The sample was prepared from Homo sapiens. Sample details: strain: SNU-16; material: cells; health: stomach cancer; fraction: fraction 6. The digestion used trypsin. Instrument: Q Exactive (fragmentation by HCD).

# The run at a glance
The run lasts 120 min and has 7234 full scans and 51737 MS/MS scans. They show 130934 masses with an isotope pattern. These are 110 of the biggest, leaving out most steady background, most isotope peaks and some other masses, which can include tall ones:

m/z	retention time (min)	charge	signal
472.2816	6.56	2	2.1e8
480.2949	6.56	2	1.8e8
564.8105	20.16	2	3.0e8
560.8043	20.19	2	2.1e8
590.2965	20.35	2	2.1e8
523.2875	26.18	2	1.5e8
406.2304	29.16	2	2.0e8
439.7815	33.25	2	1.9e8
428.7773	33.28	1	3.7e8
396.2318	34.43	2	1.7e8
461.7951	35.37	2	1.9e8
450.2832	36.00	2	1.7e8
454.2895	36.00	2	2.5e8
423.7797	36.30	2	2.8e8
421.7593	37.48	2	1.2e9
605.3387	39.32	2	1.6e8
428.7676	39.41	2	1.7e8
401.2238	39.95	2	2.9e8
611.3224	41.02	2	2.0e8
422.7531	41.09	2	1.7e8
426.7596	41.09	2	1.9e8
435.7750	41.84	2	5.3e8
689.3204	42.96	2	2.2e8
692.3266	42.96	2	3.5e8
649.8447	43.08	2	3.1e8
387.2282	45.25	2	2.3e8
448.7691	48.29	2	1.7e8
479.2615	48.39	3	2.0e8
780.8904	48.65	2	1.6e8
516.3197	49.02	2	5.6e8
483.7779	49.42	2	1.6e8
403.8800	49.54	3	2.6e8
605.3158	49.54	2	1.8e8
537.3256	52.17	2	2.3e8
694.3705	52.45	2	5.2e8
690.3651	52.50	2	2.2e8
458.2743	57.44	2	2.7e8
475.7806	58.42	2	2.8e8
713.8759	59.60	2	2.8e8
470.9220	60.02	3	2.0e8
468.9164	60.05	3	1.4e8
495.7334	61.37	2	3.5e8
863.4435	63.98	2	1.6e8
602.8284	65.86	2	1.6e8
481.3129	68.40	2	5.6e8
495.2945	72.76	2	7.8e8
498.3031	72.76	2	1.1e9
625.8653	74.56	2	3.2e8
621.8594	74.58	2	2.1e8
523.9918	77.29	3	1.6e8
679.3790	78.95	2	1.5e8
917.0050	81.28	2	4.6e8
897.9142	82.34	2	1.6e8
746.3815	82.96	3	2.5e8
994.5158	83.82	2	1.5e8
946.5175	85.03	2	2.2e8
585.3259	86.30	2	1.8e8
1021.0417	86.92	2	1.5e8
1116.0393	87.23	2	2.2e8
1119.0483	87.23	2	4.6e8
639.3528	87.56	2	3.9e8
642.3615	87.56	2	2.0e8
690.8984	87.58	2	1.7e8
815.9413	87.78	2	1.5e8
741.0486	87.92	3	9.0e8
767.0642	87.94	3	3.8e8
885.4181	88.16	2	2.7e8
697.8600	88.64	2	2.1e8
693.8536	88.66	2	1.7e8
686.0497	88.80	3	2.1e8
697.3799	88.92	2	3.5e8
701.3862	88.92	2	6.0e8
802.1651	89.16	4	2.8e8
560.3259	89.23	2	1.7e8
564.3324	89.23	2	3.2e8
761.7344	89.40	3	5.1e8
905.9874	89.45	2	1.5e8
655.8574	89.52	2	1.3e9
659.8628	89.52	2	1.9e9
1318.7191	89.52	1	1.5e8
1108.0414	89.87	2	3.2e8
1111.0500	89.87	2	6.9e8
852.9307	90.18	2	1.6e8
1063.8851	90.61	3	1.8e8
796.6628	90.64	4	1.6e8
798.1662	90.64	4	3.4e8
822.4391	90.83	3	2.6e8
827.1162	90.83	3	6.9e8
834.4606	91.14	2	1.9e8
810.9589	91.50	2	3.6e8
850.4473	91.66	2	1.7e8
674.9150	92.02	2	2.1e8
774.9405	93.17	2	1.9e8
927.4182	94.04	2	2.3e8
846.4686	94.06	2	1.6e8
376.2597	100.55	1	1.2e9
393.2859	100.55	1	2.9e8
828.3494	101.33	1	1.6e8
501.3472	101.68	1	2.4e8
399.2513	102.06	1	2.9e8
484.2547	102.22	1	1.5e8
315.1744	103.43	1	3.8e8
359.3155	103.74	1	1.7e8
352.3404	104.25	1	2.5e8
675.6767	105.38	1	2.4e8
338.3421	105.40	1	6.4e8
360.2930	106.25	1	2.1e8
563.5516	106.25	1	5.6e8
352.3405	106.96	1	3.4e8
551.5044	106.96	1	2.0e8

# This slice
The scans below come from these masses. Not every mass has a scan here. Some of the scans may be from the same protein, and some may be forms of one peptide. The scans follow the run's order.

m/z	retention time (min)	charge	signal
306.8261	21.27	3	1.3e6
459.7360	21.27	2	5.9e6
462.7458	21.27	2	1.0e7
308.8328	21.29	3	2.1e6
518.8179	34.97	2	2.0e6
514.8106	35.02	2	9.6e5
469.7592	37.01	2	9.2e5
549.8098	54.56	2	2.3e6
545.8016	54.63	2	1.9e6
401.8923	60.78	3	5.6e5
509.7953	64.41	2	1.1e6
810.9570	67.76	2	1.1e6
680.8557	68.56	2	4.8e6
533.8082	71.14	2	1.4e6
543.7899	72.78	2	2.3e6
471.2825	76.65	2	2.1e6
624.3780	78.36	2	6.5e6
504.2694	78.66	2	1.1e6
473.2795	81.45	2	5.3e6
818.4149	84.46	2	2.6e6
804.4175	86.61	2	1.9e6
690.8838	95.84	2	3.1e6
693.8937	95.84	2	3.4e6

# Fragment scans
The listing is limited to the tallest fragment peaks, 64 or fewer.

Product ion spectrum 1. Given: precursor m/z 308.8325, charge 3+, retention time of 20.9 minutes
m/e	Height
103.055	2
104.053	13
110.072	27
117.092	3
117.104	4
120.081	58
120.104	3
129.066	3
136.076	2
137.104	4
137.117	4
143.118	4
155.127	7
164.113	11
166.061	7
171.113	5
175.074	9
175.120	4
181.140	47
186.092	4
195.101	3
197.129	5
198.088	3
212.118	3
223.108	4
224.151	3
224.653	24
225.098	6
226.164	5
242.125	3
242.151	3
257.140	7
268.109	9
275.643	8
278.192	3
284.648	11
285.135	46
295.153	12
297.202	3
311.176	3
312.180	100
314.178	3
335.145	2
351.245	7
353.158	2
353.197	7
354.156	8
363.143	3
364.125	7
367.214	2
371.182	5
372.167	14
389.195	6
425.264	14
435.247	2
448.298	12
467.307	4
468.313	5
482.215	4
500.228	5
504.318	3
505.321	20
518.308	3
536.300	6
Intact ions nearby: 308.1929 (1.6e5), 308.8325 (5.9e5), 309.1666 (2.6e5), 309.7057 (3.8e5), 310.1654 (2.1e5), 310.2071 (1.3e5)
Peptide matches:
* FHSQLMR(+6) (firm, 98%)
Source protein: Signal recognition particle 9 kDa protein (SRP9, P49458)
Annotated peaks: 104.053 imm M, 110.072 imm H, 120.081 imm F, 164.113 y1-NH3, 181.140 y1, 225.098 HS internal, 242.151 QL internal, 257.140 a2, 285.135 b2, 295.153 y2-NH3, 312.180 y2, 335.145 HSQ-H2O internal, 353.158 HSQ internal, 354.156 b3-H2O, 372.167 b3, 425.264 y3, 482.215 b4-H2O, 500.228 b4, 536.300 y4-NH3

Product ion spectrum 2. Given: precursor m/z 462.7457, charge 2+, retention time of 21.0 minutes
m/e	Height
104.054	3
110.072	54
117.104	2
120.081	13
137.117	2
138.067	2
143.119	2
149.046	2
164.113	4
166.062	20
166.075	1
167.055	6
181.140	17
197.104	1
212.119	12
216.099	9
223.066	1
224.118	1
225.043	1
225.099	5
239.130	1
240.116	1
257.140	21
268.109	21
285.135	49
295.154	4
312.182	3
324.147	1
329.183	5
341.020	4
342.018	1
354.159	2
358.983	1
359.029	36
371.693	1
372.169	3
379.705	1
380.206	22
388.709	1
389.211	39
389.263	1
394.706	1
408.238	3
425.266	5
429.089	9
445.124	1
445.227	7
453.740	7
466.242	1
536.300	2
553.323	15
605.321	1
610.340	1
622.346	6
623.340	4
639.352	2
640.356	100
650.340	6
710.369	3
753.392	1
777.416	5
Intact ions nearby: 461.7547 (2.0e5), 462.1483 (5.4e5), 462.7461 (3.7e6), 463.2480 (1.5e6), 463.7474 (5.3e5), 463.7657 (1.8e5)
The same neutral mass as scan 1, in a different charge state and at about the same time. The peaks in common include scan 1's b2, b3, y1, y2 and y3.
Peptide matches:
* FHSQLMR(+6) (firm, 99%)
Source protein: Signal recognition particle 9 kDa protein (SRP9, P49458)
Annotated peaks: 104.054 imm M, 110.072 imm H, 120.081 imm F, 164.113 y1-NH3, 181.140 y1, 197.104 HS-CO internal, 216.099 SQ internal, 225.099 HS internal, 257.140 a2, 285.135 b2, 295.154 y2-NH3, 312.182 y2, 329.183 SQL internal, 354.159 b3-H2O, 372.169 b3, 380.206 y6-H2O(2+), 389.211 y6(2+), 408.238 y3-NH3, 425.266 y3, 453.740 precursor-H2O(2+), 466.242 HSQL internal, 536.300 y4-NH3, 553.323 y4, 622.346 y5-H2O, 640.356 y5, 777.416 y6

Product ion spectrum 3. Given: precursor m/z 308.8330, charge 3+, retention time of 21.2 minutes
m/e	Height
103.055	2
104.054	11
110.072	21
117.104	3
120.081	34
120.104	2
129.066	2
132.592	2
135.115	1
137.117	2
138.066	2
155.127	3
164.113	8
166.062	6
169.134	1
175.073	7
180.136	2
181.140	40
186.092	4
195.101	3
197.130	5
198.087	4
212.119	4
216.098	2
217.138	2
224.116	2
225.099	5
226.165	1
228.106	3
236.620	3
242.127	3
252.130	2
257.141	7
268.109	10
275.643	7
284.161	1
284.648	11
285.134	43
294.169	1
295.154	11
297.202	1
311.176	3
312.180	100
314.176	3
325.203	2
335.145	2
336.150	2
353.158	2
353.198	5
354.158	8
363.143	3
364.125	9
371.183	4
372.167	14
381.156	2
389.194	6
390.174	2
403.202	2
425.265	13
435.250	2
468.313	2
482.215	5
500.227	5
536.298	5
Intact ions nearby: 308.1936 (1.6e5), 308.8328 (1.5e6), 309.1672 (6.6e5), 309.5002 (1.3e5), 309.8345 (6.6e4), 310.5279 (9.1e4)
The same neutral mass as scan 2, at another charge and at about the same time. Shared peaks include scan 2's b2, b3, y1, y2 and y3.
Peptide matches:
* FHSQLMR(+6) (firm, 99%)
Source protein: Signal recognition particle 9 kDa protein (SRP9, P49458)
Annotated peaks: 104.054 imm M, 110.072 imm H, 120.081 imm F, 164.113 y1-NH3, 181.140 y1, 198.087 SQ-H2O internal, 216.098 SQ internal, 225.099 HS internal, 257.141 a2, 285.134 b2, 294.169 y2-H2O, 295.154 y2-NH3, 312.180 y2, 335.145 HSQ-H2O internal, 353.158 HSQ internal, 354.158 b3-H2O, 372.167 b3, 425.265 y3, 482.215 b4-H2O, 500.227 b4, 536.298 y4-NH3

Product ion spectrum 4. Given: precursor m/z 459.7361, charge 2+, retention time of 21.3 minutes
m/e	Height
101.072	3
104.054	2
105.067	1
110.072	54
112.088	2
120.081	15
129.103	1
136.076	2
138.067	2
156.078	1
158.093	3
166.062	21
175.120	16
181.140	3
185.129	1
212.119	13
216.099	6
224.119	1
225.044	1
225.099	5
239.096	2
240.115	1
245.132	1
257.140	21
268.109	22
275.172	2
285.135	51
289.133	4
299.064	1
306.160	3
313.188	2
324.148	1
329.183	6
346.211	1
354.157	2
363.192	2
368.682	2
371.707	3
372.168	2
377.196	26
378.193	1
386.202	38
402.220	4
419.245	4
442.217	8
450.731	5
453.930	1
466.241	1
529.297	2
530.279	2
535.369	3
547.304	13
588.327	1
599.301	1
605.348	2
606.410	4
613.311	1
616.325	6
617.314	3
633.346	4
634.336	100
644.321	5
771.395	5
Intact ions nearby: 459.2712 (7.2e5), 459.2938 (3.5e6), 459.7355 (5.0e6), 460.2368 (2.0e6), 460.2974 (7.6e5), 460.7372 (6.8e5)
Relative to scan 1, the neutral mass is about 6.02 Da lighter. The peaks in common include scan 1's b2 and b3. Shifted by that mass: that scan's y1 to 175.120, y2 to 306.160, y3 to 419.245.
Peptide matches:
* FHSQLMR (firm, 99%)
Source protein: Signal recognition particle 9 kDa protein (SRP9, P49458)
Annotated peaks: 101.072 imm Q, 104.054 imm M, 110.072 imm H, 112.088 imm R-NH3, 120.081 imm F, 158.093 y1-NH3, 175.120 y1, 216.099 SQ internal, 225.099 HS internal, 245.132 LM internal, 257.140 a2, 285.135 b2, 289.133 y2-NH3, 306.160 y2, 329.183 SQL internal, 354.157 b3-H2O, 372.168 b3, 377.196 y6-H2O(2+), 386.202 y6(2+), 402.220 y3-NH3, 419.245 y3, 450.731 precursor-H2O(2+), 466.241 HSQL internal, 529.297 y4-H2O, 530.279 y4-NH3, 547.304 y4, 613.311 b5, 616.325 y5-H2O, 617.314 y5-NH3, 634.336 y5, 771.395 y6

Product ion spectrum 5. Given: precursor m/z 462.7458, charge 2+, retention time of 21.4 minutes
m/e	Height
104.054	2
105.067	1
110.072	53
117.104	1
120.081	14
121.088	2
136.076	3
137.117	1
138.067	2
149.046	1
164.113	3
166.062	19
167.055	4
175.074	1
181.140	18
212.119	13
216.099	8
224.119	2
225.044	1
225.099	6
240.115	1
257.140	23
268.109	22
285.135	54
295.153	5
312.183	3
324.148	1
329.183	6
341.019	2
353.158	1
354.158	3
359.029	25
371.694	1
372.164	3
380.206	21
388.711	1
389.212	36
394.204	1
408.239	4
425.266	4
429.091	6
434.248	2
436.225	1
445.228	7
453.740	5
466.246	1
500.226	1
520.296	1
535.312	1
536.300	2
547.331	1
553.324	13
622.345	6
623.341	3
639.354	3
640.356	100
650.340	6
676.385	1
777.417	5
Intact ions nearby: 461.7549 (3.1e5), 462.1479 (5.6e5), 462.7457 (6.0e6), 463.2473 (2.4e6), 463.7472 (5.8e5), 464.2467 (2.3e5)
The same neutral mass as scan 3, in a different charge state and at about the same time. The peaks in common include scan 3's b2, b3, b4, y1, y2 and y3.
Peptide matches:
* FHSQLMR(+6) (firm, 99%)
Source protein: Signal recognition particle 9 kDa protein (SRP9, P49458)
Annotated peaks: 104.054 imm M, 110.072 imm H, 120.081 imm F, 164.113 y1-NH3, 181.140 y1, 216.099 SQ internal, 225.099 HS internal, 257.140 a2, 285.135 b2, 295.153 y2-NH3, 312.183 y2, 329.183 SQL internal, 353.158 HSQ internal, 354.158 b3-H2O, 372.164 b3, 380.206 y6-H2O(2+), 389.212 y6(2+), 408.239 y3-NH3, 425.266 y3, 453.740 precursor-H2O(2+), 466.246 HSQL internal, 500.226 b4, 535.312 y4-H2O, 536.300 y4-NH3, 553.324 y4, 622.345 y5-H2O, 640.356 y5, 777.417 y6

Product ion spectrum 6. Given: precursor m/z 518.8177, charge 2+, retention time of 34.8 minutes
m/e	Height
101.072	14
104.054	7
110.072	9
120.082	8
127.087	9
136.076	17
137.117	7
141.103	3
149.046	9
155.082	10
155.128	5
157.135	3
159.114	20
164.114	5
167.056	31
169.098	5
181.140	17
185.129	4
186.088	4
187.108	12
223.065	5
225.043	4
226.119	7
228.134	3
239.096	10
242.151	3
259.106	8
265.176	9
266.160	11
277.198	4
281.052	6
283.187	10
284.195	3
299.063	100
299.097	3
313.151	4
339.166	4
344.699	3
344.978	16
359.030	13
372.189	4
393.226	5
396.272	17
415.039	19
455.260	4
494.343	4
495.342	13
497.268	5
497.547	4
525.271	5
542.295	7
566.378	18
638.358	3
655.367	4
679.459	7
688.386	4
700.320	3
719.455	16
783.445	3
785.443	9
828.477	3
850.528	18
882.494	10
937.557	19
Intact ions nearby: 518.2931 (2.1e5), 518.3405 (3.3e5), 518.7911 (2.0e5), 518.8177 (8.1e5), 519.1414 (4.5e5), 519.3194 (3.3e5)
Peptide matches:
* VSGNLAVIQK(+8) (firm, 99%)
Source protein: Rho GTPase-activating protein 12 (ARHGAP12, Q8IWW6)
Annotated peaks: 101.072 imm Q, 137.117 y1-H2O, 155.128 y1, 159.114 a2, 169.098 b2-H2O, 187.108 b2, 226.119 b3-H2O, 259.106 SGN internal, 265.176 y2-H2O, 266.160 y2-NH3, 283.187 y2, 284.195 LAV internal, 372.189 SGNL internal, 396.272 y3, 495.342 y4, 525.271 b6-NH3, 542.295 b6, 566.378 y5, 679.459 y6, 850.528 y8, 937.557 y9

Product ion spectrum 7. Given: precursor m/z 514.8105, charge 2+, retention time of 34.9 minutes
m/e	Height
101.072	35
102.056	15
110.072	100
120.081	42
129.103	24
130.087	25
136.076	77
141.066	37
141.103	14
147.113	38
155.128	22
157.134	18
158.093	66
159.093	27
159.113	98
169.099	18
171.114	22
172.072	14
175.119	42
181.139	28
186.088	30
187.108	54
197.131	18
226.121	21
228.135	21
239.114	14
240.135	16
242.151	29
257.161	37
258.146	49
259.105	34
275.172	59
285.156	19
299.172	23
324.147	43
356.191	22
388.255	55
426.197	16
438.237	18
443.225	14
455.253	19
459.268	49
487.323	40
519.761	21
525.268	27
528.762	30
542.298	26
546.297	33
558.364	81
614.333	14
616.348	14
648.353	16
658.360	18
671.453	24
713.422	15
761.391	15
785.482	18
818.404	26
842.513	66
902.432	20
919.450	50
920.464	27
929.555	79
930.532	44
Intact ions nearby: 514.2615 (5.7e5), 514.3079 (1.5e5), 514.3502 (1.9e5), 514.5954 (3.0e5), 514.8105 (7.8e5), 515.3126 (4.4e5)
Compared with scan 6, the neutral mass is about 8.01 Da lighter. Shared peaks include that scan's b2 and b6. Shifted by that mass: scan 6's y1 to 147.113, y2 to 275.172, y3 to 388.255, y4 to 487.323, y5 to 558.364.
Peptide matches:
* VSGNLAVIQK (firm, 99%)
Source protein: Rho GTPase-activating protein 12 (ARHGAP12, Q8IWW6)
Annotated peaks: 101.072 imm Q, 129.103 y1-H2O, 130.087 y1-NH3, 147.113 y1, 159.113 a2, 169.099 b2-H2O, 187.108 b2, 226.121 b3-H2O, 257.161 y2-H2O, 258.146 y2-NH3, 259.105 SGN internal, 275.172 y2, 285.156 GNL internal, 299.172 NLA internal, 388.255 y3, 487.323 y4, 525.268 b6-NH3, 542.298 b6, 558.364 y5, 671.453 y6, 785.482 y7, 842.513 y8, 929.555 y9

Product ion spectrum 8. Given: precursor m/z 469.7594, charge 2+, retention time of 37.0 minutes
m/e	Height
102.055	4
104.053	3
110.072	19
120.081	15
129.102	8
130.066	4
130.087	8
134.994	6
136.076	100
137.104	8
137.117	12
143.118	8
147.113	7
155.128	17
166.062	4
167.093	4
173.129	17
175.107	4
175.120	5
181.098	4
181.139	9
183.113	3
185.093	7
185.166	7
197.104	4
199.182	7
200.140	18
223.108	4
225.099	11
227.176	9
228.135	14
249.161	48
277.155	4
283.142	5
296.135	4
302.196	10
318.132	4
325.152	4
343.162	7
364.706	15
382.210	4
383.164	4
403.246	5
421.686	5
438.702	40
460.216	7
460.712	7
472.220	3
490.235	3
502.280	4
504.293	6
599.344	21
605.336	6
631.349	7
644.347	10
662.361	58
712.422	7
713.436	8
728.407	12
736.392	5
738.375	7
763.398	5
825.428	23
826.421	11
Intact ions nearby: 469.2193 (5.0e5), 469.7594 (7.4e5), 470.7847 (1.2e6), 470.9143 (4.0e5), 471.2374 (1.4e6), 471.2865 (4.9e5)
Peptide matches:
* LYGTTTFK(+8) (firm, 99%)
Source protein: Exocyst complex component 6B (EXOC6B, Q9Y2D4)
Annotated peaks: 120.081 imm F, 136.076 imm Y, 137.117 y1-H2O, 155.128 y1, 249.161 a2, 277.155 b2, 302.196 y2, 403.246 y3, 504.293 y4, 605.336 y5, 644.347 y6-H2O, 662.361 y6, 825.428 y7

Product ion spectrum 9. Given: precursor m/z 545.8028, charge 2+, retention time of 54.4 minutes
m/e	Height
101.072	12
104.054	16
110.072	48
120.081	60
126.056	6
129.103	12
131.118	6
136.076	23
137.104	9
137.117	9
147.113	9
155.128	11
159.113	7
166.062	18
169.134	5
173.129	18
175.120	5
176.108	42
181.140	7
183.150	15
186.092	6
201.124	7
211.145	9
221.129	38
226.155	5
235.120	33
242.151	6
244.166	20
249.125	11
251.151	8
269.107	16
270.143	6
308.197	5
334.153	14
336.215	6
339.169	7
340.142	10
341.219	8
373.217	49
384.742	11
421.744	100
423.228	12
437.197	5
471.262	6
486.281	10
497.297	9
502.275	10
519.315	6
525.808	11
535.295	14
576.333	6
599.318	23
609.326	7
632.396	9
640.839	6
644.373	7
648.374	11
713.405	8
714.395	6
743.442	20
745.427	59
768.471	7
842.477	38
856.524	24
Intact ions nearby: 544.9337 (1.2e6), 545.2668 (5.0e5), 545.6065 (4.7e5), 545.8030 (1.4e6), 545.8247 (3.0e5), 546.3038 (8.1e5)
Peptide matches:
* FTPPIYQPK (firm, 99%)
Source protein: Large ribosomal subunit protein mL45 (MRPL45, Q9BRJ2)
Annotated peaks: 101.072 imm Q, 120.081 imm F, 129.103 y1-H2O, 136.076 imm Y, 147.113 y1, 183.150 PI-CO internal, 211.145 PI internal, 221.129 a2, 226.155 y2-H2O, 244.166 y2, 249.125 b2, 308.197 PPI internal, 373.217 y6(2+), 421.744 y7(2+), 471.262 PPIY internal, 599.318 PPIYQ internal, 648.374 y5, 745.427 y6, 842.477 y7

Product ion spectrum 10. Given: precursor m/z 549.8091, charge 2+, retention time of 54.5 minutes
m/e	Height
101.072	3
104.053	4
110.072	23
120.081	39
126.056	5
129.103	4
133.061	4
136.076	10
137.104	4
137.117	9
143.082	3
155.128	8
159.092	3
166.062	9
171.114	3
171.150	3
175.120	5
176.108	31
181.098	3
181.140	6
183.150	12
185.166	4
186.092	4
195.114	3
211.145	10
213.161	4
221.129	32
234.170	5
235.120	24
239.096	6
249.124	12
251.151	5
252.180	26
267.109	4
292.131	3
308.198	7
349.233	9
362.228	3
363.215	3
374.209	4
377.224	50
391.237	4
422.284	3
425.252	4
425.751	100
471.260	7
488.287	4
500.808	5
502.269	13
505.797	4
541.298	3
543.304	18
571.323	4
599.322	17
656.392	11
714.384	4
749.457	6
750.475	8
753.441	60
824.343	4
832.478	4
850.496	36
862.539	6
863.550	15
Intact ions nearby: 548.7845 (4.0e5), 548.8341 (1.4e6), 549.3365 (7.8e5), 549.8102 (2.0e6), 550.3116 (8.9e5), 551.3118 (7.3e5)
Relative to scan 9, this peptide measures about 8.01 Da heavier. Shared peaks include scan 9's b2. Shifted by that mass, divided by the ion's charge: scan 9's y1 to 155.128, y2 to 252.180, y5 to 656.392, y6 to 753.441, y6(2+) to 377.224.
Peptide matches:
* FTPPIYQPK(+8) (firm, 99%)
Source protein: Large ribosomal subunit protein mL45 (MRPL45, Q9BRJ2)
Annotated peaks: 101.072 imm Q, 120.081 imm F, 136.076 imm Y, 137.117 y1-H2O, 155.128 y1, 183.150 PI-CO internal, 195.114 PP internal, 211.145 PI internal, 221.129 a2, 234.170 y2-H2O, 249.124 b2, 252.180 y2, 292.131 YQ internal, 308.198 PPI internal, 362.228 y3-H2O, 363.215 y3-NH3, 374.209 PIY internal, 377.224 y6(2+), 425.751 y7(2+), 471.260 PPIY internal, 502.269 PIYQ internal, 541.298 precursor-NH3(2+), 543.304 y4, 599.322 PPIYQ internal, 656.392 y5, 753.441 y6, 850.496 y7

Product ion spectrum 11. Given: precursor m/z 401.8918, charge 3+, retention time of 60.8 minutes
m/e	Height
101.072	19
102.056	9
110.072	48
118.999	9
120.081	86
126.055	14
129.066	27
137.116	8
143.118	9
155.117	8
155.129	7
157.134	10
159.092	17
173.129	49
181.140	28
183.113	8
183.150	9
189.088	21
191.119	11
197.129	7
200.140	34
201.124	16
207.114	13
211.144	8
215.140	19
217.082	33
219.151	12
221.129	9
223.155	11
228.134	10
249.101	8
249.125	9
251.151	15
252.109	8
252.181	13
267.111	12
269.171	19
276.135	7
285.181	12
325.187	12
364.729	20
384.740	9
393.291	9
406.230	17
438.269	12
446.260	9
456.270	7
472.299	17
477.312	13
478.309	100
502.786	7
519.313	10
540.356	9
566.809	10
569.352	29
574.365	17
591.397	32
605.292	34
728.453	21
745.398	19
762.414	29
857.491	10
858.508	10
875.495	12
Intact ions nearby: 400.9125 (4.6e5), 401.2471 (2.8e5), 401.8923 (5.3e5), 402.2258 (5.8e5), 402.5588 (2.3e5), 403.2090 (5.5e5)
Peptide matches:
* AGAFEHLPSLR(+6) (firm, 99%)
Source protein: Trophoblast glycoprotein (TPBG, Q13641)
Annotated peaks: 101.072 a2, 102.056 imm E, 110.072 imm H, 120.081 imm F, 129.066 b2, 181.140 y1, 276.135 GAF internal, 364.729 y6(2+), 478.309 y4, 502.786 y8(2+), 566.809 y10(2+), 574.365 y5-NH3, 591.397 y5, 728.453 y6, 857.491 y7

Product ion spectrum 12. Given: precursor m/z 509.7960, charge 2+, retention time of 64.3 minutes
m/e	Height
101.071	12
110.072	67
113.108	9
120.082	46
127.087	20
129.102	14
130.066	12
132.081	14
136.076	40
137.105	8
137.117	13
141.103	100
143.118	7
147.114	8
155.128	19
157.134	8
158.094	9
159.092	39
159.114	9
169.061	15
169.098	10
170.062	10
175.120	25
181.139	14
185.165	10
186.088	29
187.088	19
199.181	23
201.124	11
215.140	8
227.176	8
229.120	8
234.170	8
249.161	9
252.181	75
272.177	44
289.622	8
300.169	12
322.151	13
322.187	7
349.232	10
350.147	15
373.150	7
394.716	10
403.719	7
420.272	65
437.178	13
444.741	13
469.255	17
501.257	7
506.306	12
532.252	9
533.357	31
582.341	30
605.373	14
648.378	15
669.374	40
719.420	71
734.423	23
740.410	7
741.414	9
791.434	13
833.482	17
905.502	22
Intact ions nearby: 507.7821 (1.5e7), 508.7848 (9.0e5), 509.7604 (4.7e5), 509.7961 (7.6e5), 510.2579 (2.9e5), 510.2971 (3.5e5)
Peptide matches:
* IWADIPAPK(+8) (firm, 99%)
Source protein: Alpha-aminoadipic semialdehyde dehydrogenase (ALDH7A1, P49419)
Annotated peaks: 137.117 y1-H2O, 155.128 y1, 159.092 imm W, 234.170 y2-H2O, 252.181 y2, 272.177 a2, 300.169 b2, 373.150 WAD internal, 420.272 y4, 444.741 y8-NH3(2+), 533.357 y5, 648.378 y6, 719.420 y7, 905.502 y8

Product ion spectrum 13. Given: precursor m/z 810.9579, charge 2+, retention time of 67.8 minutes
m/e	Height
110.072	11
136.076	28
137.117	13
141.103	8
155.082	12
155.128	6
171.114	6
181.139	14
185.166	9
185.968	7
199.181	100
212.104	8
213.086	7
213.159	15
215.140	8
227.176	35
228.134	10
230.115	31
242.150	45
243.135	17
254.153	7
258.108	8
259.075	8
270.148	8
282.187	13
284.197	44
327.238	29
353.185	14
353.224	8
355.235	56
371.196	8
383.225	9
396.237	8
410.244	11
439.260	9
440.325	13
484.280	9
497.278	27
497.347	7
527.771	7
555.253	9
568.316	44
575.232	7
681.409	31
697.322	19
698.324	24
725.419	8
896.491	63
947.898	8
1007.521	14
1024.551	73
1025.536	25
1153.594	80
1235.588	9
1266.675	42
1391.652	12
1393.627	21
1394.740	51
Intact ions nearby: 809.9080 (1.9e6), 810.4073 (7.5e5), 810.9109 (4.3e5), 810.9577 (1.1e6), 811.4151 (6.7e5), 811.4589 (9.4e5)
Peptide matches:
* LLGALEQSQLASGATR(+6) (firm, 99%)
Source protein: Unconventional myosin-XVB (MYO15B, Q96JP2)
Annotated peaks: 171.114 LG internal, 181.139 y1, 199.181 a2, 212.104 GAT-H2O internal, 215.140 LE-CO internal, 227.176 b2, 230.115 GAT internal, 242.150 QL internal, 243.135 LE internal, 258.108 EQ internal, 282.187 y2, 284.197 b3, 327.238 a4, 353.224 y3, 355.235 b4, 410.244 y4, 497.278 y5, 568.316 y6, 725.419 b7, 896.491 y9, 1007.521 y10-NH3, 1024.551 y10, 1153.594 y11, 1266.675 y12, 1394.740 y14

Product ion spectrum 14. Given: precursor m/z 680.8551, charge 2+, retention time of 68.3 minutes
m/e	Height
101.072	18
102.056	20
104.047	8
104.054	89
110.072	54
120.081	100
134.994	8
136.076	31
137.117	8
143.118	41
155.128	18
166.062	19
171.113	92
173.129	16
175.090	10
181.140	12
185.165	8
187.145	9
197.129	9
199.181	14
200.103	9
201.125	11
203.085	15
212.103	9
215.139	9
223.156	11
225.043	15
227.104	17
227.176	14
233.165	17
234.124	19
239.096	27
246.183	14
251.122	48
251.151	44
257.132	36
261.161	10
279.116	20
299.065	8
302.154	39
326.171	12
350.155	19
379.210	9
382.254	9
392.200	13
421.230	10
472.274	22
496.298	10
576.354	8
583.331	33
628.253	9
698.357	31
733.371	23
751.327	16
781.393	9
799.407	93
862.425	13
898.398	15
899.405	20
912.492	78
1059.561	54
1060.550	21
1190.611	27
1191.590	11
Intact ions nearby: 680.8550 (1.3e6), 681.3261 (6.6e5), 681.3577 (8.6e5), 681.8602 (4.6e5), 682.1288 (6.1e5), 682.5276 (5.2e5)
Peptide matches:
* VAMFLTDSNNIK(+8) (firm, 99%)
Source protein: Lysine--tRNA ligase (KARS1, Q15046)
Annotated peaks: 104.054 imm M, 120.081 imm F, 137.117 y1-H2O, 143.118 a2, 155.128 y1, 171.113 b2, 175.090 AM-CO internal, 187.145 LT-CO internal, 197.129 LT-H2O internal, 203.085 AM internal, 215.139 LT internal, 233.165 FL-CO internal, 251.122 MF-CO internal, 261.161 FL internal, 279.116 MF internal, 302.154 b3, 350.155 AMF internal, 382.254 y3, 392.200 MFL internal, 496.298 y4, 583.331 y5, 698.357 y6, 781.393 y7-H2O, 799.407 y7, 912.492 y8, 1059.561 y9, 1190.611 y10

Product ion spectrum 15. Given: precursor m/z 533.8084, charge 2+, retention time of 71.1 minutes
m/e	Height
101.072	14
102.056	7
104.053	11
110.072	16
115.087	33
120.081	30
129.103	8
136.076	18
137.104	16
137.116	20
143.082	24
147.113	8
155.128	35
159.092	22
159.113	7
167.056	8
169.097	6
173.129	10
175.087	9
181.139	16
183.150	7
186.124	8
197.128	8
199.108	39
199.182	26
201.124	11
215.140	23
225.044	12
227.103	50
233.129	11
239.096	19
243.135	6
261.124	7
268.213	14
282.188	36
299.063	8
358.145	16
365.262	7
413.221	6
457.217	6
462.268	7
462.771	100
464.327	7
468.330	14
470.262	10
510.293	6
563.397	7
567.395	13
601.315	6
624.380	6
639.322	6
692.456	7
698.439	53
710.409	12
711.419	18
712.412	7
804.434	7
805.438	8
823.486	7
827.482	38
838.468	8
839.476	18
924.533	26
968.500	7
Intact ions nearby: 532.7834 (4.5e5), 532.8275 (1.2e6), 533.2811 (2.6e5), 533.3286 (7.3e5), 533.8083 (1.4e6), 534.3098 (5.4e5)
Peptide matches:
* AAPEMVSLLK(+8) (firm, 99%)
Source protein: Glutaryl-CoA dehydrogenase, mitochondrial (GCDH, Q92947)
Annotated peaks: 102.056 imm E, 104.053 imm M, 115.087 a2, 137.116 y1-H2O, 143.082 b2, 155.128 y1, 268.213 y2, 358.145 PEM internal, 462.771 y8(2+), 468.330 y4, 567.395 y5, 698.439 y6, 827.482 y7, 924.533 y8

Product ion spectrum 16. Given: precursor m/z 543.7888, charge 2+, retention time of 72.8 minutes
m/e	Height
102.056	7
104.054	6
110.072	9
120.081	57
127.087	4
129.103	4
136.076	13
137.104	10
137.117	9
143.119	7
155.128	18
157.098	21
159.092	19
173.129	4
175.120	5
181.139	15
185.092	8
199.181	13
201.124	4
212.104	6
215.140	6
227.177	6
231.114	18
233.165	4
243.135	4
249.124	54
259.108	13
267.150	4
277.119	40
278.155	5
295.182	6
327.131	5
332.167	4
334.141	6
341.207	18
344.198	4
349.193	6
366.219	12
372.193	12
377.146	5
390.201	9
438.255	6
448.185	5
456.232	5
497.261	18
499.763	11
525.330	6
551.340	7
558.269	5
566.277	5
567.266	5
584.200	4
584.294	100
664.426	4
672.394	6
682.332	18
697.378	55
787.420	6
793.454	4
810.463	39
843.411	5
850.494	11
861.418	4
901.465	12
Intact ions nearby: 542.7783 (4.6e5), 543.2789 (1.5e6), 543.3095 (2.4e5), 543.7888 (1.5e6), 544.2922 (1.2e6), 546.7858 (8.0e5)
Peptide matches:
* EFLLSMANR(+6) (firm, 99%)
Source protein: Peptidyl-prolyl cis-trans isomerase G (PPIG, Q13427)
Annotated peaks: 102.056 a1, 104.054 imm M, 120.081 imm F, 173.129 LS-CO internal, 181.139 y1, 199.181 LL-CO internal, 201.124 LS internal, 227.177 LL internal, 249.124 a2, 259.108 b2-H2O, 277.119 b2, 278.155 y2-NH3, 295.182 y2, 332.167 LSM internal, 349.193 y6(2+), 366.219 y3, 372.193 b3-H2O, 390.201 b3, 497.261 y4, 566.277 y5-H2O, 567.266 y5-NH3, 584.294 y5, 697.378 y6, 810.463 y7

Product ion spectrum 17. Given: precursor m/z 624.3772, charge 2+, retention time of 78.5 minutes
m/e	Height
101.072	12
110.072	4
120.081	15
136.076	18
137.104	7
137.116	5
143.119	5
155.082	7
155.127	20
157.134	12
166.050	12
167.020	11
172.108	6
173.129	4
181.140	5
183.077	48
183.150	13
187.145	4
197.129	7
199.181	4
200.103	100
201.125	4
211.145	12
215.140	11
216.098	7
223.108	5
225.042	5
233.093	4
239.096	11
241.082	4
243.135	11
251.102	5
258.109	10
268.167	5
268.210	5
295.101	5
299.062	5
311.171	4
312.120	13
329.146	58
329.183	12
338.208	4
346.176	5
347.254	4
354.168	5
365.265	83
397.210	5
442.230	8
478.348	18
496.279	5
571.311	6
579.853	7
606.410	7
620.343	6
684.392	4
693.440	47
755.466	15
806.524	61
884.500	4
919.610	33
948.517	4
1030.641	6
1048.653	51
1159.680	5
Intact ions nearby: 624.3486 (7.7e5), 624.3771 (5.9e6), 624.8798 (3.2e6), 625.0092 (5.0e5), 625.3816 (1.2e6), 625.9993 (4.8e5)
Peptide matches:
* AQEILSQLPIK(+8) (firm, 99%)
Source protein: Glutaredoxin-1 (GLRX, P35754)
Annotated peaks: 101.072 imm Q, 137.116 y1-H2O, 155.127 y1, 172.108 a2, 173.129 LS-CO internal, 183.077 b2-NH3, 183.150 LP-CO internal, 200.103 b2, 201.125 LS internal, 211.145 LP internal, 215.140 EI-CO internal, 216.098 SQ internal, 243.135 EI internal, 258.109 QE internal, 268.210 y2, 311.171 LSQ-H2O internal, 312.120 b3-NH3, 329.146 b3, 329.183 LSQ internal, 347.254 y3-H2O, 365.265 y3, 442.230 b4, 478.348 y4, 579.853 y10-H2O(2+), 606.410 y5, 693.440 y6, 806.524 y7, 919.610 y8, 1030.641 y9-H2O, 1048.653 y9, 1159.680 y10-NH3

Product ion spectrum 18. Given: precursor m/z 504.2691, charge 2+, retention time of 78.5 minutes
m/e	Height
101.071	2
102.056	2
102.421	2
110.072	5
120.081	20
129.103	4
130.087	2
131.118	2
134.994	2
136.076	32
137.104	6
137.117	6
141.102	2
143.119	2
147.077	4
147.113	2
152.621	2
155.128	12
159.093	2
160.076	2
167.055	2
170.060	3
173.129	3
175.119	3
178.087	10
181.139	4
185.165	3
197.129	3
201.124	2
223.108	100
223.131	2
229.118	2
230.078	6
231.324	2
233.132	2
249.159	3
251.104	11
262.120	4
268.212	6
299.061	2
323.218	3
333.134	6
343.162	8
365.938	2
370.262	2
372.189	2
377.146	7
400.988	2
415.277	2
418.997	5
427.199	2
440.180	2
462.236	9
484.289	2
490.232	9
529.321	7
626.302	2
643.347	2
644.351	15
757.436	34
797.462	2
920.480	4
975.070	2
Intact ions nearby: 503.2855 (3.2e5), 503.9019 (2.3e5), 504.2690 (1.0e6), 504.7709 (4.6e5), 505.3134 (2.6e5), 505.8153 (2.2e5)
Peptide matches:
* SYLDNFIK(+8) (firm, 99%)
Source protein: Serine/threonine-protein kinase PAK 4 (PAK4, O96013)
Annotated peaks: 120.081 imm F, 136.076 imm Y, 137.117 y1-H2O, 155.128 y1, 201.124 LD-CO internal, 223.108 a2, 229.118 LD internal, 230.078 DN internal, 251.104 b2, 262.120 NF internal, 268.212 y2, 343.162 LDN internal, 377.146 DNF internal, 415.277 y3, 490.232 LDNF internal, 529.321 y4, 644.351 y5, 757.436 y6

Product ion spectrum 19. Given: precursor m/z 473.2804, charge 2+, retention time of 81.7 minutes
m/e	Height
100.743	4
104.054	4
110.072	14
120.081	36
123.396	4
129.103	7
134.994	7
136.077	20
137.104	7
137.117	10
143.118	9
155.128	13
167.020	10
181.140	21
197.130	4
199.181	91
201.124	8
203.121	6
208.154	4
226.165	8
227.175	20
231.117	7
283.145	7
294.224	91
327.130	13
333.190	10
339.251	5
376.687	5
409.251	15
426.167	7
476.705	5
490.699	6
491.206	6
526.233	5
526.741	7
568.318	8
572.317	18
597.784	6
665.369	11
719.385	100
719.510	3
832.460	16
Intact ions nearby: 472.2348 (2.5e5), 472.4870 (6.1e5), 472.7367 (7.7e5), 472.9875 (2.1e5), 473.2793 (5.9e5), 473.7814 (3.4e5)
Peptide matches:
* LIFYDLR(+6) (good, 95%)
Source protein: Lysine--tRNA ligase (KARS1, Q15046) (or a close relative)
Annotated peaks: 120.081 imm F, 136.077 imm Y, 181.140 y1, 199.181 a2, 227.175 b2, 294.224 y2, 409.251 y3, 426.167 FYD internal, 572.317 y4, 719.385 y5, 832.460 y6

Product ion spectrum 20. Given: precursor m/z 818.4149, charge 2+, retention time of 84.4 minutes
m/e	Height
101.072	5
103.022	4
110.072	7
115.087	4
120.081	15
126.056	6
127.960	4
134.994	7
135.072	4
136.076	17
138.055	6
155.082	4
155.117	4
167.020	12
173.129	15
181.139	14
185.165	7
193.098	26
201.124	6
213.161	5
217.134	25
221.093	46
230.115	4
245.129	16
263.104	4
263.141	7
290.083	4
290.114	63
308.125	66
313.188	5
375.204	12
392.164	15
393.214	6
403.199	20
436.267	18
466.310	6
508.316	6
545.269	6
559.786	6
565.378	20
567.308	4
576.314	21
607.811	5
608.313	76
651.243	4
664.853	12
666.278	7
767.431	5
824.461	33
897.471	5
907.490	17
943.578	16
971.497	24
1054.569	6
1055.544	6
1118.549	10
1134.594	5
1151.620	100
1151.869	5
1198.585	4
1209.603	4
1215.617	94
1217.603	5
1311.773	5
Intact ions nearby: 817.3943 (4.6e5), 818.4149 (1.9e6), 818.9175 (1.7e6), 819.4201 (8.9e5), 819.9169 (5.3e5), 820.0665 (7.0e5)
Peptide matches:
* GYSIPFM(ox)GSDVSVVR(+6) (firm, 99%)
Source protein: Saccharopine dehydrogenase-like oxidoreductase (SCCPDH, Q8NBX0)
Annotated peaks: 120.081 imm F, 136.076 imm Y, 173.129 SI-CO internal, 181.139 y1, 193.098 a2, 201.124 SI internal, 217.134 PF-CO internal, 221.093 b2, 245.129 PF internal, 290.114 b3-H2O, 308.125 b3, 392.164 PFM(ox) internal, 403.199 b4-H2O, 466.310 y4, 559.786 y10(2+), 565.378 y5, 576.314 y11-CH4SO(2+), 608.313 y11(2+), 651.243 PFM(ox)GSD internal, 664.853 y12(2+), 767.431 y7, 824.461 y8, 971.497 y9, 1054.569 y10-CH4SO, 1151.620 y11-CH4SO, 1198.585 y11-NH3, 1215.617 y11

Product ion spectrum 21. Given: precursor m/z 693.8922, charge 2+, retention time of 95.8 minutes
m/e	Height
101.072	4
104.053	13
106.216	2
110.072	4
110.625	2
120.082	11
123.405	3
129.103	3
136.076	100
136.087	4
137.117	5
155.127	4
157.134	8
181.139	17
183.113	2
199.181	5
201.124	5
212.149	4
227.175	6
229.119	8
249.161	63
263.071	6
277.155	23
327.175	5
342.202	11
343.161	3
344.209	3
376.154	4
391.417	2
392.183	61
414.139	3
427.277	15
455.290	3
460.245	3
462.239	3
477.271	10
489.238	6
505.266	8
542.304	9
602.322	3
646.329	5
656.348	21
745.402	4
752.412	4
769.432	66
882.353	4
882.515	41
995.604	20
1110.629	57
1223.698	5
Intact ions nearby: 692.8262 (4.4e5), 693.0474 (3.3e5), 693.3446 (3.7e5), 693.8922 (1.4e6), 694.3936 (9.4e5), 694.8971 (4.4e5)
Peptide matches:
* YLDLILNDFVR(+6) (firm, 99%)
Source protein: Lysine--tRNA ligase (KARS1, Q15046)
Annotated peaks: 120.082 imm F, 136.076 imm Y, 181.139 y1, 199.181 LI-CO internal, 201.124 LD-CO internal, 227.175 LI internal, 229.119 LD internal, 249.161 a2, 277.155 b2, 342.202 LDL internal, 343.161 LND internal, 392.183 b3, 427.277 y3, 455.290 LDLI internal, 477.271 a4, 505.266 b4, 542.304 y4, 656.348 y5, 752.412 y6-NH3, 769.432 y6, 882.515 y7, 995.604 y8, 1110.629 y9

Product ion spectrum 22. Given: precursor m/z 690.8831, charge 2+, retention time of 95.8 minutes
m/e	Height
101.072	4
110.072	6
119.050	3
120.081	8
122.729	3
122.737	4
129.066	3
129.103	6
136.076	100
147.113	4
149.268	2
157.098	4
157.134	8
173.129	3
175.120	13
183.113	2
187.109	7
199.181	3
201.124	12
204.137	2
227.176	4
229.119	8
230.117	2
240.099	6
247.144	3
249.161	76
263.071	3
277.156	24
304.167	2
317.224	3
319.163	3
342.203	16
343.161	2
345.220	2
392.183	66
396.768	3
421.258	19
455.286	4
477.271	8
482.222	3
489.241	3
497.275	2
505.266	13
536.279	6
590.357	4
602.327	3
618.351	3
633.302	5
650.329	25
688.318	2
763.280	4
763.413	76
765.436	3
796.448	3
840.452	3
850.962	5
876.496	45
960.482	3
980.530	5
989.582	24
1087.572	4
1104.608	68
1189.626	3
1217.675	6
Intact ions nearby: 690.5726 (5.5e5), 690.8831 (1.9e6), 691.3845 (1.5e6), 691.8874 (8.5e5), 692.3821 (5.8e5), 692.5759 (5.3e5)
Compared with scan 21, the neutral mass is about 6.02 Da lighter. The peaks in common include that scan's b2, b3 and b4. Moved by the same mass: scan 21's y1 to 175.120, y3 to 421.258, y4 to 536.279, y5 to 650.329, y6 to 763.413.
Peptide matches:
* YLDLILNDFVR (firm, 99%)
Source protein: Lysine--tRNA ligase (KARS1, Q15046)
Annotated peaks: 120.081 imm F, 136.076 imm Y, 175.120 y1, 199.181 LI-CO internal, 201.124 LD-CO internal, 227.176 LI internal, 229.119 LD internal, 247.144 FV internal, 249.161 a2, 277.156 b2, 342.203 LDL internal, 343.161 LND internal, 392.183 b3, 421.258 y3, 455.286 LDLI internal, 477.271 a4, 505.266 b4, 536.279 y4, 590.357 a5, 618.351 b5, 633.302 y5-NH3, 650.329 y5, 763.413 y6, 876.496 y7, 989.582 y8, 1104.608 y9, 1189.626 b10-NH3

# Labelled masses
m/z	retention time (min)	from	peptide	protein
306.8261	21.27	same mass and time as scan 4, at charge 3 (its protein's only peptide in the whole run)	FHSQLMR	SRP9 (rests on one peptide)
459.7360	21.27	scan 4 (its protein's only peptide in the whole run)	FHSQLMR	SRP9 (rests on one peptide)
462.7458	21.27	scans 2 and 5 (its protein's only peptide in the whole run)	FHSQLMR(+6)	SRP9 (rests on one peptide)
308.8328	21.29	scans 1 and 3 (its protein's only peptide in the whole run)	FHSQLMR(+6)	SRP9 (rests on one peptide)
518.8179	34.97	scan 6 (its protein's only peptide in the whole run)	VSGNLAVIQK(+8)	ARHGAP12 (rests on one peptide)
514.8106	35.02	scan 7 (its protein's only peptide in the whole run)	VSGNLAVIQK	ARHGAP12 (rests on one peptide)
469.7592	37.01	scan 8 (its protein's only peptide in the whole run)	LYGTTTFK(+8)	EXOC6B (rests on one peptide)
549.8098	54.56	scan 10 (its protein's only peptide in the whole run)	FTPPIYQPK(+8)	MRPL45 (rests on one peptide)
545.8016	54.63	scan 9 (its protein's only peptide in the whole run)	FTPPIYQPK	MRPL45 (rests on one peptide)
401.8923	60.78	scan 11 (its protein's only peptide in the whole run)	AGAFEHLPSLR(+6)	TPBG (rests on one peptide)
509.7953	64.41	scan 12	IWADIPAPK(+8)	ALDH7A1
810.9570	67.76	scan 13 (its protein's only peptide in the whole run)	LLGALEQSQLASGATR(+6)	MYO15B (rests on one peptide)
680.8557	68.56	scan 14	VAMFLTDSNNIK(+8)	KARS1
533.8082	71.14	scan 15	AAPEMVSLLK(+8)	GCDH
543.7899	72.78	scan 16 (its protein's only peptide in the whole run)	EFLLSMANR(+6)	PPIG (rests on one peptide)
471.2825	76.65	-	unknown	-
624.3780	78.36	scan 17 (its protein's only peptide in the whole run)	AQEILSQLPIK(+8)	GLRX (rests on one peptide)
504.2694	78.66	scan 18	SYLDNFIK(+8)	PAK4
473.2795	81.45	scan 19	LIFYDLR(+6)	KARS1 (or a close relative)
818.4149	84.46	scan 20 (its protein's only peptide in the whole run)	GYSIPFM(ox)GSDVSVVR(+6)	SCCPDH (rests on one peptide)
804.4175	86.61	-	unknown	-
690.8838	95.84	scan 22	YLDLILNDFVR	KARS1
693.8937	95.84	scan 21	YLDLILNDFVR(+6)	KARS1

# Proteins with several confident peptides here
- Scans 14, 19, 21 and 22: 3 peptides of Lysine--tRNA ligase (KARS1, Q15046). These scans cover residues 142-148, 231-241 and 554-565 of its 597 residues. 1 of the peptides could also come from a close relative.